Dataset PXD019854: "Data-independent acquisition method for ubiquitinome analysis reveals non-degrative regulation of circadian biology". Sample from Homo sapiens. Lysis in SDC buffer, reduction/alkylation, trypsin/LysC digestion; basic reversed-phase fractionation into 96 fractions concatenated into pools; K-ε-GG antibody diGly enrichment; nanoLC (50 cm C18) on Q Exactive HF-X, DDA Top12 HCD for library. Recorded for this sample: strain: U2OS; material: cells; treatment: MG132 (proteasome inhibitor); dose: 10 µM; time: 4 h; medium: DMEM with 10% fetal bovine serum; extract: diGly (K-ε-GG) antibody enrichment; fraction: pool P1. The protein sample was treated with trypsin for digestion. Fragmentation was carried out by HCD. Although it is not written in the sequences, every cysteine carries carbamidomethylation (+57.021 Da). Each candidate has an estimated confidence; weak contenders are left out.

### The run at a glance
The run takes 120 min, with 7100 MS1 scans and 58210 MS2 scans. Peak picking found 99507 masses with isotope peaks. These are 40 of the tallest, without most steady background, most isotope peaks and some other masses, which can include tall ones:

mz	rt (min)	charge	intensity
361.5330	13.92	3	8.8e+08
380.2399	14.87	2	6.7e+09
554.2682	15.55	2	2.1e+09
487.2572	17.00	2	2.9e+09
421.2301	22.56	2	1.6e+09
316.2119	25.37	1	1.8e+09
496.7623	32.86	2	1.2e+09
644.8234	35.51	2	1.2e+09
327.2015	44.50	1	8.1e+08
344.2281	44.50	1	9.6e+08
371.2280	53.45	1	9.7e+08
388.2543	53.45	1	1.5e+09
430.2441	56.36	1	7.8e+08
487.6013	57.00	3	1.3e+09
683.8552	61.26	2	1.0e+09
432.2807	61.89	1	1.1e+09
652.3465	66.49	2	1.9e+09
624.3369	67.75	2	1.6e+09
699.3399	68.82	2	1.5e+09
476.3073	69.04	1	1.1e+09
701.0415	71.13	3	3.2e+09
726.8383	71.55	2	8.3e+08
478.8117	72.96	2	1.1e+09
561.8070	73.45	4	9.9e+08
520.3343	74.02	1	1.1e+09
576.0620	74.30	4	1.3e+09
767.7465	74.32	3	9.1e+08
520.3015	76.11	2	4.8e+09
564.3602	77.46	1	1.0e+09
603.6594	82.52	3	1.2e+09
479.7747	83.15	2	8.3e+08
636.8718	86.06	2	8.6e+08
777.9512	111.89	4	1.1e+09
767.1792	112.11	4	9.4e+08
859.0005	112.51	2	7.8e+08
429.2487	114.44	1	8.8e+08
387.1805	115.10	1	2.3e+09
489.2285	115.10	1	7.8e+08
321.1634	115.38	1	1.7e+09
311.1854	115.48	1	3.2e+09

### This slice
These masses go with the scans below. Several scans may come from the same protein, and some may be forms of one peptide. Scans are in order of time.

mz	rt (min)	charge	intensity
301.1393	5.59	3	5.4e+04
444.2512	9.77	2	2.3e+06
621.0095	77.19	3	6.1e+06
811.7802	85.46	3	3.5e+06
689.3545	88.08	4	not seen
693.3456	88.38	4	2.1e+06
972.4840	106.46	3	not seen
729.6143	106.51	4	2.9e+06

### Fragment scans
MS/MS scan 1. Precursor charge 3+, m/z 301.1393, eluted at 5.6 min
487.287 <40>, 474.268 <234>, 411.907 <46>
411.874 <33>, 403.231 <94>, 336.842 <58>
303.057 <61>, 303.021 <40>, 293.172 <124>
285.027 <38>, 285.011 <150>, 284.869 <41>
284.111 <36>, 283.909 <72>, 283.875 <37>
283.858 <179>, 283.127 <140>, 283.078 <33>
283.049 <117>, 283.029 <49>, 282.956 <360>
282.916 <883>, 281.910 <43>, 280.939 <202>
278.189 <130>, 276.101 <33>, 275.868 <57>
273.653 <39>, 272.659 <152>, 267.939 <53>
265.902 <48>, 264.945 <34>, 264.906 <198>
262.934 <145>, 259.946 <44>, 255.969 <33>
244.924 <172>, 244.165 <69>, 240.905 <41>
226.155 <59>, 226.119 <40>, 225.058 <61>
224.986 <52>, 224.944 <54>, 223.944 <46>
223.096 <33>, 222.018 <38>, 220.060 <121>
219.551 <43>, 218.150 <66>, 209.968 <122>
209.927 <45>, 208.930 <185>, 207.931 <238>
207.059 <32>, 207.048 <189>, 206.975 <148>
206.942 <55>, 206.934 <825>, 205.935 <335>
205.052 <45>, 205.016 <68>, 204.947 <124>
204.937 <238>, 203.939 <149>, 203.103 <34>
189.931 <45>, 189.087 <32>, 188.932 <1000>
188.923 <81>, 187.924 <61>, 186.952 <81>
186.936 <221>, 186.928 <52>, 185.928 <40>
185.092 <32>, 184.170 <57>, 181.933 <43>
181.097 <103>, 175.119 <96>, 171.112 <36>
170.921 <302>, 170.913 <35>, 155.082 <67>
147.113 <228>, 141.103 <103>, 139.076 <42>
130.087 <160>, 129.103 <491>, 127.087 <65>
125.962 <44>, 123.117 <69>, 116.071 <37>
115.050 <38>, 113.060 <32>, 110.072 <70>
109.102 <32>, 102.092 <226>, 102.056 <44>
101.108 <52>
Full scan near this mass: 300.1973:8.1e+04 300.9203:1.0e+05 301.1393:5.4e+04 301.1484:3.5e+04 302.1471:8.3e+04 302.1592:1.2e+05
Annotated peaks: no assignments
Candidate sequences: no confident match

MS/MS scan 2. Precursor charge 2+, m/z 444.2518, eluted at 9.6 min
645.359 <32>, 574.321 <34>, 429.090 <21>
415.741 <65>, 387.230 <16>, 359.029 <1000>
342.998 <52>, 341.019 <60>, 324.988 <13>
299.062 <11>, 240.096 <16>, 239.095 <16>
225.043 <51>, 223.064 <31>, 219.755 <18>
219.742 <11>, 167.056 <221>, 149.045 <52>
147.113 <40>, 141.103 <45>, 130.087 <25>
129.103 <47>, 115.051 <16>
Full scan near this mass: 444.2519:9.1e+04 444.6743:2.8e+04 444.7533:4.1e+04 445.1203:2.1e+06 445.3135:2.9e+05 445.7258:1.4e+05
Annotated peaks: 129.103 y1-H2O, 147.113 y1, 574.321 y5, 645.359 y6, 130.087 y1-NH3
Candidate sequences:
1. K(gg)AAENIK [0.90]
From: Acyl-protein thioesterase 2 (LYPLA2, O95372)

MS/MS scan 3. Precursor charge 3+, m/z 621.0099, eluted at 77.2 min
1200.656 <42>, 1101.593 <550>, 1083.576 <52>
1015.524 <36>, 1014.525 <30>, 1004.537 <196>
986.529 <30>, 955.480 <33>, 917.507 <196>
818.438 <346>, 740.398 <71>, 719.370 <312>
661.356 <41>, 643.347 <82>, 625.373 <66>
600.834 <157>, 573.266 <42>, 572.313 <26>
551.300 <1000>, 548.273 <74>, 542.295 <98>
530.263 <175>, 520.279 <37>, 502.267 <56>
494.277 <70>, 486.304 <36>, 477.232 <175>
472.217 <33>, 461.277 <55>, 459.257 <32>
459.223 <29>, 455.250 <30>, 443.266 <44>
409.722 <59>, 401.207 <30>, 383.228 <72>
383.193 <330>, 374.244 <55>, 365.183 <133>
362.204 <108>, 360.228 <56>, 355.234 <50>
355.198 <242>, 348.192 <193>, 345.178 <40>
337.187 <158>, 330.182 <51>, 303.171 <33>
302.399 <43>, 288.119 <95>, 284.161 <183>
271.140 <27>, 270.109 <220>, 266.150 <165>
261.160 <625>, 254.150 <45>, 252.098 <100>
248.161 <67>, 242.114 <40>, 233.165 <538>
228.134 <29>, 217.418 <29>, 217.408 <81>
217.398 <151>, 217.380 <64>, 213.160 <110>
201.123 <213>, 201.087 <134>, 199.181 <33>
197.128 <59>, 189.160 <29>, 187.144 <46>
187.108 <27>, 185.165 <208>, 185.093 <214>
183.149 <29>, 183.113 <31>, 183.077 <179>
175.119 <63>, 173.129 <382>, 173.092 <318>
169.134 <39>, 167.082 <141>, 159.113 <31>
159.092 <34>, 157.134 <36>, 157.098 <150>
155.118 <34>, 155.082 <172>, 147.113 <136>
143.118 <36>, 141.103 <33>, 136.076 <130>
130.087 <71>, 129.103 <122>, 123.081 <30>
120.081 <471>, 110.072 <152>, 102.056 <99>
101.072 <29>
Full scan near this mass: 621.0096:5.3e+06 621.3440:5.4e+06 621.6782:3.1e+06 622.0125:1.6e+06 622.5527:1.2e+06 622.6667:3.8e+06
Annotated peaks: 551.300 y9^2, 261.160 internal LF, 1101.593 y9, 233.165 internal LF-CO, 120.081 F immonium, 173.129 internal SL-CO, 818.438 y6, 383.193 b4-H2O, 173.092 a2, 719.370 y5, 270.109 b3-H2O, 185.093 internal PS, 201.123 internal SL, 185.165 internal IV-CO, 917.507 y7, 1004.537 y8, 348.192 internal SLF, 284.161 internal VPS, 183.077 b2-H2O, 477.232 y4, 530.263 b5-H2O, 266.150 internal VPS-H2O, 600.834 y10^2, 157.098 internal PS-CO, 167.082 internal PS-H2O, 147.113 y1, 201.087 b2, 129.103 y1-H2O, 213.160 internal IV, 362.204 y3, 102.056 a1, 542.295 y9-H2O^2, 288.119 b3, 643.347 b6-H2O, 548.273 b5, 383.228 internal VPSV, 130.087 y1-NH3, 740.398 internal PSVVK(gg)D, 248.161 y2, 409.722 y6^2, 197.128 internal VP, 360.228 internal FIV, 461.277 internal SLFI, 374.244 internal LFI, 1083.576 y9-H2O, 330.182 internal SLF-H2O, 573.266 internal K(gg)DNT, 1200.656 y10, 661.356 b6, 345.178 y3-NH3, 169.134 internal VP-CO, 520.279 a5, 472.217 internal K(gg)DN, 459.257 y7^2, 159.113 internal SV-CO, 183.113 internal SL-H2O, 401.207 b4, 986.529 y8-H2O, 459.223 y4-H2O, 187.108 internal SV
Candidate sequences:
1. EASLFIVPSVVK(gg)DNTK [0.99]
From: Krev interaction trapped protein 1 (KRIT1, O00522)

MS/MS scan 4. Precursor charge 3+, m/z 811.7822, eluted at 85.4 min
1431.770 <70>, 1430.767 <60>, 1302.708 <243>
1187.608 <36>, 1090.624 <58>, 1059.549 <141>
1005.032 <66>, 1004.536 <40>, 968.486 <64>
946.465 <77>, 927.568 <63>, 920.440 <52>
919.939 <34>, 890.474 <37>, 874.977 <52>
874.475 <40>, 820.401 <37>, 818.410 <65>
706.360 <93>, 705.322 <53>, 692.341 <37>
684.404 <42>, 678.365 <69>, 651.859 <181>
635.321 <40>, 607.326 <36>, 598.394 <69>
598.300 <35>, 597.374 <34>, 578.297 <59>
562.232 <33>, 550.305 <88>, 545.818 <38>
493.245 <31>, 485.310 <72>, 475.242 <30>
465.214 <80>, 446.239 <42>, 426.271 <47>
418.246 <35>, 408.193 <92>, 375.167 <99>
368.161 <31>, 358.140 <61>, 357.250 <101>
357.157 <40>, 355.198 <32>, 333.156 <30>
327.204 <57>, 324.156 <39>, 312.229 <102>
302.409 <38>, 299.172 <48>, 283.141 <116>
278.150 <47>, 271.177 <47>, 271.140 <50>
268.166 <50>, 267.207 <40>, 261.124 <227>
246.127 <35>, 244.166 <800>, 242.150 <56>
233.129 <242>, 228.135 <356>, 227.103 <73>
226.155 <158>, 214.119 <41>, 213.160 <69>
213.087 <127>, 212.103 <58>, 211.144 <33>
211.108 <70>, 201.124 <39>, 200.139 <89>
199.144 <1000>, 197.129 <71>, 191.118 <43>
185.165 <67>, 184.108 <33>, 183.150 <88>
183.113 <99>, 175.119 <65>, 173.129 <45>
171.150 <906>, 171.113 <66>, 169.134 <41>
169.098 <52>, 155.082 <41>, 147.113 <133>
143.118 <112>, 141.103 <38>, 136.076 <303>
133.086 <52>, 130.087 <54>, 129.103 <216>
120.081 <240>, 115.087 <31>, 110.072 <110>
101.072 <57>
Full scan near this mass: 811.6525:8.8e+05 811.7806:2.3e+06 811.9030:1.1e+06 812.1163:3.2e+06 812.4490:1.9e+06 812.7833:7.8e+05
Annotated peaks: 199.144 b2, 171.150 a2, 244.166 y2, 228.135 internal IN, 136.076 Y immonium, 1302.708 y10, 233.129 internal PY-CO, 120.081 F immonium, 261.124 internal PY, 129.103 y1-H2O, 651.859 y10^2, 226.155 y2-H2O, 147.113 y1, 213.087 internal PD, 143.118 internal GL-CO, 312.229 b3, 357.250 y3, 375.167 internal NPY, 408.193 internal PYF, 200.139 internal IN-CO, 183.150 internal IP-CO, 465.214 internal PYFG, 485.310 y4, 1431.770 y12 isotope, 598.394 y5, 678.365 y11-H2O^2, 213.160 internal VI, 185.165 internal VI-CO, 171.113 internal GL, 1005.032 y17^2 isotope, 818.410 internal PDYSK(gg)I, 927.568 y7, 1430.767 y12, 578.297 internal PYFGL, 1090.624 y8, 212.103 internal NP, 327.204 internal VIN, 101.072 Q immonium, 242.150 internal IQ, 130.087 y1-NH3, 705.322 internal PDYSK(gg), 874.977 y15^2 isotope, 169.098 internal AP, 299.172 internal GLGA, 426.271 b4, 874.475 y15^2, 635.321 internal PYFGLG, 1004.536 y17^2, 141.103 internal AP-CO, 545.818 y8^2, 890.474 b8, 597.374 internal K(gg)IQI, 211.144 internal IP, 184.108 internal NP-CO, 368.161 internal YFG, 493.245 internal YSK(gg)
Candidate sequences:
1. VVINPYFGLGAPDYSK(gg)IQIPK [0.99]
From: Krev interaction trapped protein 1 (KRIT1, O00522)

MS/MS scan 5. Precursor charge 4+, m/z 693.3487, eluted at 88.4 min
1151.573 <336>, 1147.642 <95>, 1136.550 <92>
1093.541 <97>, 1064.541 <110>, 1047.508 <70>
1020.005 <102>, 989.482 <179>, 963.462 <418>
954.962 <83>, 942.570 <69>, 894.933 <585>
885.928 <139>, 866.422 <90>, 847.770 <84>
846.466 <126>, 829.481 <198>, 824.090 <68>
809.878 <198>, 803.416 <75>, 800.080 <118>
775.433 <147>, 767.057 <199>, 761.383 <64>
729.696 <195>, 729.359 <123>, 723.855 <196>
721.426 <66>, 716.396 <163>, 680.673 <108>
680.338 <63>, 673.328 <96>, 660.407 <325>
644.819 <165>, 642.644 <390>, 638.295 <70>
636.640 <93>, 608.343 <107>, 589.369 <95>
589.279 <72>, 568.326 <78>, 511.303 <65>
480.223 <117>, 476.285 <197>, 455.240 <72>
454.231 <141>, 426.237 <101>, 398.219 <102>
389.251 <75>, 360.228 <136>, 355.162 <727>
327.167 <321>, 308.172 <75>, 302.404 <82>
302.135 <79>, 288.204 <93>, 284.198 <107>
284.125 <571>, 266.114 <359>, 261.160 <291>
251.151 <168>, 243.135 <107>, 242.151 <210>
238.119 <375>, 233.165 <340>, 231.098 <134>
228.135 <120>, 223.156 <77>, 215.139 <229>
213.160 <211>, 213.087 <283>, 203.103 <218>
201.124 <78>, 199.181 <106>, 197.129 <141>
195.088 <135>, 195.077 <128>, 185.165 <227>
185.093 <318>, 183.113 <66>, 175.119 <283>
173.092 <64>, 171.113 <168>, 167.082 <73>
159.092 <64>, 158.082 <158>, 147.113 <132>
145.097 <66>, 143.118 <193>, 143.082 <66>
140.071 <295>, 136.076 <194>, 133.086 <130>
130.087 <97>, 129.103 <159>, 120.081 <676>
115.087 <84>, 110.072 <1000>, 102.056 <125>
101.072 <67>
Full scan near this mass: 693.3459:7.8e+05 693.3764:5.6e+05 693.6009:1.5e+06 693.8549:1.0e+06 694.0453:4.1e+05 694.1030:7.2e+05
Annotated peaks: 110.072 H immonium, 355.162 b4-H2O, 120.081 F immonium, 894.933 y17^2, 284.125 b3-H2O, 963.462 y18^2, 642.644 y18^3, 233.165 internal IF-CO, 1151.573 y10, 660.407 y6, 261.160 internal IF, 175.119 y1, 213.087 b2-H2O, 215.139 internal TI, 185.165 internal VI-CO, 203.103 a2, 213.160 internal VI, 242.151 internal AAV, 767.057 y21^3, 809.878 y15^2, 476.285 y4, 723.855 y13^2, 729.696 y20^3 isotope, 143.118 internal AV-CO, 989.482 b19-H2O^2, 251.151 internal LH, 171.113 internal AV, 644.819 y11^2, 775.433 y7, 454.231 b5-H2O, 197.129 internal TI-H2O, 885.928 y17-H2O^2, 360.228 internal VIF, 195.088 internal HG, 231.098 b2, 846.466 y8, 102.056 a1, 729.359 y20^3, 228.135 internal GLG, 800.080 y22^3, 1064.541 y9, 680.673 y19^3 isotope, 284.198 internal AVI, 1020.005 y19^2, 398.219 internal FLH, 1093.541 y20^2, 673.328 y12^2, 589.369 y5, 288.204 y2, 866.422 y16^2, 115.087 internal AA-CO, 302.135 b3, 201.124 internal LS, 223.156 internal LH-CO, 308.172 internal LHG, 389.251 y3, 455.240 internal FLHG, 1047.508 y9-NH3, 145.097 internal TA-CO, 143.082 internal AA, 183.113 internal LS-H2O, 511.303 internal IFLH, 173.092 internal TA, 159.092 W immonium, 680.338 y19^3
Candidate sequences:
1. ETAAVIFLHGLGDTGHSW(diox)ADALSTIR [0.90]
From: Acyl-protein thioesterase 2 (LYPLA2, O95372)

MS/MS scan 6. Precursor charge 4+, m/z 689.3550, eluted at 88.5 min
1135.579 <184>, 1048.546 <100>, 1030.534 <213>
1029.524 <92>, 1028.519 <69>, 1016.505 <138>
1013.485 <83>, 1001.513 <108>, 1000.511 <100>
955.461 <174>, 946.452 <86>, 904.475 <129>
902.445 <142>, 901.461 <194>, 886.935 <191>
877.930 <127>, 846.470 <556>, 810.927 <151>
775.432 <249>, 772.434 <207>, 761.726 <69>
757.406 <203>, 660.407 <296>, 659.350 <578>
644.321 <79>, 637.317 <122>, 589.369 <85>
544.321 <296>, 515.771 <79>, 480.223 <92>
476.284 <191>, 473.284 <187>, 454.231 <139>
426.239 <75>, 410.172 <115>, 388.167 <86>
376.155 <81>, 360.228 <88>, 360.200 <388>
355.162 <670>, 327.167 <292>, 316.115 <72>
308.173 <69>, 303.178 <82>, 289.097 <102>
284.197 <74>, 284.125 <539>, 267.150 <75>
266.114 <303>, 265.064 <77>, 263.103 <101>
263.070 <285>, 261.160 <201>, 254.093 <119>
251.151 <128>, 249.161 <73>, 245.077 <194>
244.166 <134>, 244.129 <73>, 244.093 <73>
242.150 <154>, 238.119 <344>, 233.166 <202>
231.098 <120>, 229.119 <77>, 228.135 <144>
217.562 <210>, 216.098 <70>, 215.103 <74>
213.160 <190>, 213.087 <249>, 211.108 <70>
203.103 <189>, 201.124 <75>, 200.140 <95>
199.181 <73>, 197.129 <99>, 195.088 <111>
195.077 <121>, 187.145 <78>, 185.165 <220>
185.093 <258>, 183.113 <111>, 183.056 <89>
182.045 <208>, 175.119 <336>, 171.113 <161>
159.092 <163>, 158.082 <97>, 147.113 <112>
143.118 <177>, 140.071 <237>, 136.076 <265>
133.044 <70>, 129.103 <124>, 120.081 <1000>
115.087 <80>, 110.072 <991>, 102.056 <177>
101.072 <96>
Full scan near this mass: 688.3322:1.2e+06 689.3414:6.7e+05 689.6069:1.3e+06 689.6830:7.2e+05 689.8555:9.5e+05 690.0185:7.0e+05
Annotated peaks: 120.081 F immonium, 110.072 H immonium, 355.162 b4-H2O, 846.470 y8, 284.125 b3-H2O, 175.119 y1, 660.407 y6, 775.432 y7, 213.087 b2-H2O, 185.165 internal VI-CO, 1030.534 y9-H2O, 233.166 internal IF-CO, 261.160 internal IF, 476.284 y4, 886.935 y17^2, 213.160 internal VI, 203.103 a2, 1135.579 y10, 102.056 a1, 143.118 internal AV-CO, 955.461 y18^2, 159.092 W immonium, 171.113 internal AV, 242.150 internal AAV, 228.135 internal GLG, 454.231 b5-H2O, 251.151 internal LH, 877.930 y17-H2O^2, 637.317 y18^3, 231.098 b2, 183.113 internal LS-H2O, 195.088 internal HG, 1048.546 y9, 360.228 internal VIF, 946.452 y18-H2O^2, 589.369 y5, 515.771 y9-H2O^2, 201.124 internal LS, 284.197 internal AVI, 244.129 internal TAA, 308.173 internal LHG, 761.726 y21^3
Candidate sequences:
1. ETAAVIFLHGLGDTGHSW(ox)ADALSTIR [0.40]
From: Acyl-protein thioesterase 2 (LYPLA2, O95372), if the peptide is right

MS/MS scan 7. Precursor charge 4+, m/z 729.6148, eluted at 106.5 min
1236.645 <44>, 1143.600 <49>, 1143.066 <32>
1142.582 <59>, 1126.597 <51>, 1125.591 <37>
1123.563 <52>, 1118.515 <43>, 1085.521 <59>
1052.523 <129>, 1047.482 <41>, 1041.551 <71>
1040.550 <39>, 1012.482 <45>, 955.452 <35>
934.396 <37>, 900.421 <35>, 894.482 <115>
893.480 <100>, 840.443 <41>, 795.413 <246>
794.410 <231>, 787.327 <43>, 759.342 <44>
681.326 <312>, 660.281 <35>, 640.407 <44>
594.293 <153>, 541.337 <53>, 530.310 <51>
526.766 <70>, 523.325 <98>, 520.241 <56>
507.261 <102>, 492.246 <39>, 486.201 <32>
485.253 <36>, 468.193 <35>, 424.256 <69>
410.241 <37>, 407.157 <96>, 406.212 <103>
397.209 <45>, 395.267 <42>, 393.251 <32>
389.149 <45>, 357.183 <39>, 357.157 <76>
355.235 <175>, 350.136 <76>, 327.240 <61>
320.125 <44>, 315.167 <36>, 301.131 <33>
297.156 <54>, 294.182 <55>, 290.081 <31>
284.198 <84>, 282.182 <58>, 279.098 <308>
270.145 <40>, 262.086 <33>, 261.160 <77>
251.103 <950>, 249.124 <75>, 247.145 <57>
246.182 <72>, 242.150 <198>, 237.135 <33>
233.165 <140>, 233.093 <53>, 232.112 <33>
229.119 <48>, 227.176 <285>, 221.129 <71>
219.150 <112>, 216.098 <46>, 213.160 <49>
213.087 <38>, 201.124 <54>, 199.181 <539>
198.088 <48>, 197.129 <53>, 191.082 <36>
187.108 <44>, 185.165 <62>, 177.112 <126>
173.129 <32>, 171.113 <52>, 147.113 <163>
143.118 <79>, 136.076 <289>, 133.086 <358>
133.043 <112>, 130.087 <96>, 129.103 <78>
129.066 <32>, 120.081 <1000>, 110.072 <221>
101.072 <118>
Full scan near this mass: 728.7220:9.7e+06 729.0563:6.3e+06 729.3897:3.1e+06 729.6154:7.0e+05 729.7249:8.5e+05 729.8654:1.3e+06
Annotated peaks: 120.081 F immonium, 251.103 a2, 279.098 b2, 136.076 Y immonium, 110.072 H immonium, 242.150 internal AGL, 147.113 y1, 233.165 internal LF-CO, 1052.523 y8, 101.072 internal AG-CO, 219.150 internal VF-CO, 893.480 b8, 407.157 b4, 130.087 y1-NH3, 284.198 internal GLI, 143.118 internal GL-CO, 129.103 y1-H2O, 261.160 internal LF, 350.136 b3, 526.766 y8^2, 1085.521 y17^2, 282.182 internal LAP, 247.145 internal VF, 520.241 b5, 294.182 y2, 197.129 y3^2, 1123.563 y9, 171.113 internal GL, 530.310 y4, 389.149 b4-H2O, 397.209 internal LAPD, 1236.645 y10, 840.443 y6, 492.246 a5, 213.087 internal PD, 485.253 internal HYLA, 660.281 internal PDFYH, 301.131 internal HY, 237.135 internal HV, 393.251 y3, 129.066 internal AG
Candidate sequences:
1. DYAGLILFLEEDHYLAPDFYHVFK [0.99]
From: Alpha-1,6-mannosyl-glycoprotein 2-beta-N-acetylglucosaminyltransferase (MGAT2, Q10469)
Likely also present: LIQSVVECLTFVLSSTCVK/3 at m/z 728.39, with 227.176 b2, 246.182 y2, 355.235 b3, 406.212 y3, 507.261 y4, 541.337 b5, 594.293 y5, 640.407 b6, 681.326 y6, 794.410 y7, 1040.550 y9

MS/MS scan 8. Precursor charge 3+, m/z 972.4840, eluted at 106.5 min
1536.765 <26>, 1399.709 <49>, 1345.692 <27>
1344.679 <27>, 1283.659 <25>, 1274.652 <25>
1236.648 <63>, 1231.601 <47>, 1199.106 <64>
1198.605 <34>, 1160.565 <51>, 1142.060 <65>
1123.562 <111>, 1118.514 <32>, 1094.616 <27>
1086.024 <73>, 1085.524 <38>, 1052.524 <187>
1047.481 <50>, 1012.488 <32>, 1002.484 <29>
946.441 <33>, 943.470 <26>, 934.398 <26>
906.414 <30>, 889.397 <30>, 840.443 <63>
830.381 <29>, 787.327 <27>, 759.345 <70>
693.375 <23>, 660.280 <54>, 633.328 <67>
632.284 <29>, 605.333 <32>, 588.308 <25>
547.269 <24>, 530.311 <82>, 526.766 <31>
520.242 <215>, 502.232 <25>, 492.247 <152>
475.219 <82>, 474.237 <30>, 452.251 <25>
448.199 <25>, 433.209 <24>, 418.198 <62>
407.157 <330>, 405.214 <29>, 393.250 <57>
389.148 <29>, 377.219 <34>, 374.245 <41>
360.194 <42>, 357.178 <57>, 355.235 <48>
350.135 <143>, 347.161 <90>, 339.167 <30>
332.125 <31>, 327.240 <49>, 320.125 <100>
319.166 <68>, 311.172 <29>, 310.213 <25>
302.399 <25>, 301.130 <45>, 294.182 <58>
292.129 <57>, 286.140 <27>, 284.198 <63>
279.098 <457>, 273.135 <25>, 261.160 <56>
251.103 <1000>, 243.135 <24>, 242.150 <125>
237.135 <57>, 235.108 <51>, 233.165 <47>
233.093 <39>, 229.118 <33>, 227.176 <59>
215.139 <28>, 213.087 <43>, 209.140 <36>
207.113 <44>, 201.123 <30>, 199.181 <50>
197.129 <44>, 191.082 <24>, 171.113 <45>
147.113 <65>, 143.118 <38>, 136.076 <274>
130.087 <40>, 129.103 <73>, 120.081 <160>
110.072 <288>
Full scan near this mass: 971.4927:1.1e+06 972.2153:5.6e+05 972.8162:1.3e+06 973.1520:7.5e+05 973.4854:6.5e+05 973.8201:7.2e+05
The same neutral mass as scan 7, in a different charge state and at about the same time. The peaks in common include scan 7's y3^2, y4, y6, y8, y8^2, y9, y10 and y17^2.
Annotated peaks: 251.103 a2, 279.098 b2, 407.157 b4, 110.072 H immonium, 136.076 Y immonium, 520.242 b5, 1052.524 y8, 120.081 F immonium, 492.247 a5, 350.135 b3, 242.150 internal AGL, 1123.562 y9, 530.311 y4, 129.103 y1-H2O, 1086.024 y17^2 isotope, 759.345 internal PDFYHV, 633.328 b6, 147.113 y1, 1142.060 y18^2, 1199.106 y19^2 isotope, 284.198 internal GLI, 1236.648 y10, 840.443 y6, 227.176 internal LI, 294.182 y2, 292.129 internal YAG, 393.250 y3, 237.135 internal HV, 261.160 internal LF, 660.280 internal PDFYH, 235.108 internal YA, 199.181 internal LI-CO, 1399.709 y11, 355.235 internal AGLI, 233.165 internal LF-CO, 171.113 internal GL, 301.130 internal HY, 207.113 internal YA-CO, 197.129 y3^2, 213.087 internal PD, 374.245 internal ILF, 130.087 y1-NH3, 1085.524 y17^2, 143.118 internal GL-CO, 209.140 internal HV-CO, 1198.605 y19^2, 946.441 y15-H2O^2, 605.333 a6, 526.766 y8^2, 332.125 b3-H2O, 389.148 b4-H2O, 405.214 internal YAGL, 215.139 internal LE-CO, 1536.765 y12, 1283.659 y21^2, 502.232 b5-H2O, 273.135 internal HY-CO, 448.199 internal FYH, 1274.652 y21-H2O^2, 243.135 internal LE, 547.269 internal FYHV, 693.375 y5
Candidate sequences:
1. DYAGLILFLEEDHYLAPDFYHVFK [0.99]
From: Alpha-1,6-mannosyl-glycoprotein 2-beta-N-acetylglucosaminyltransferase (MGAT2, Q10469)

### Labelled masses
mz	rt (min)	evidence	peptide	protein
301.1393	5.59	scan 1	unlabelled	-
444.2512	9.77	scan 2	K(gg)AAENIK	LYPLA2
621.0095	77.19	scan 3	EASLFIVPSVVK(gg)DNTK	KRIT1
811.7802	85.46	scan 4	VVINPYFGLGAPDYSK(gg)IQIPK	KRIT1
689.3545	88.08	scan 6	ETAAVIFLHGLGDTGHSW(ox)ADALSTIR (only a guess)	LYPLA2, if the peptide is right
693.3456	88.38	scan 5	ETAAVIFLHGLGDTGHSW(diox)ADALSTIR	LYPLA2
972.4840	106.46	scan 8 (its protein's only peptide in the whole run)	DYAGLILFLEEDHYLAPDFYHVFK	MGAT2 (rests on one peptide)
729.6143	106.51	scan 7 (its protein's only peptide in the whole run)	DYAGLILFLEEDHYLAPDFYHVFK	MGAT2 (rests on one peptide)

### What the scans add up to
- Scans 2 and 5: 2 peptides of Acyl-protein thioesterase 2 (LYPLA2, O95372). These scans cover residues 23-48 and 94-100 of its 231 residues. Scan 6 may belong here too.
- Scans 3 and 4: 2 peptides of Krev interaction trapped protein 1 (KRIT1, O00522). These scans cover residues 107-122 and 247-267 of its 736 residues.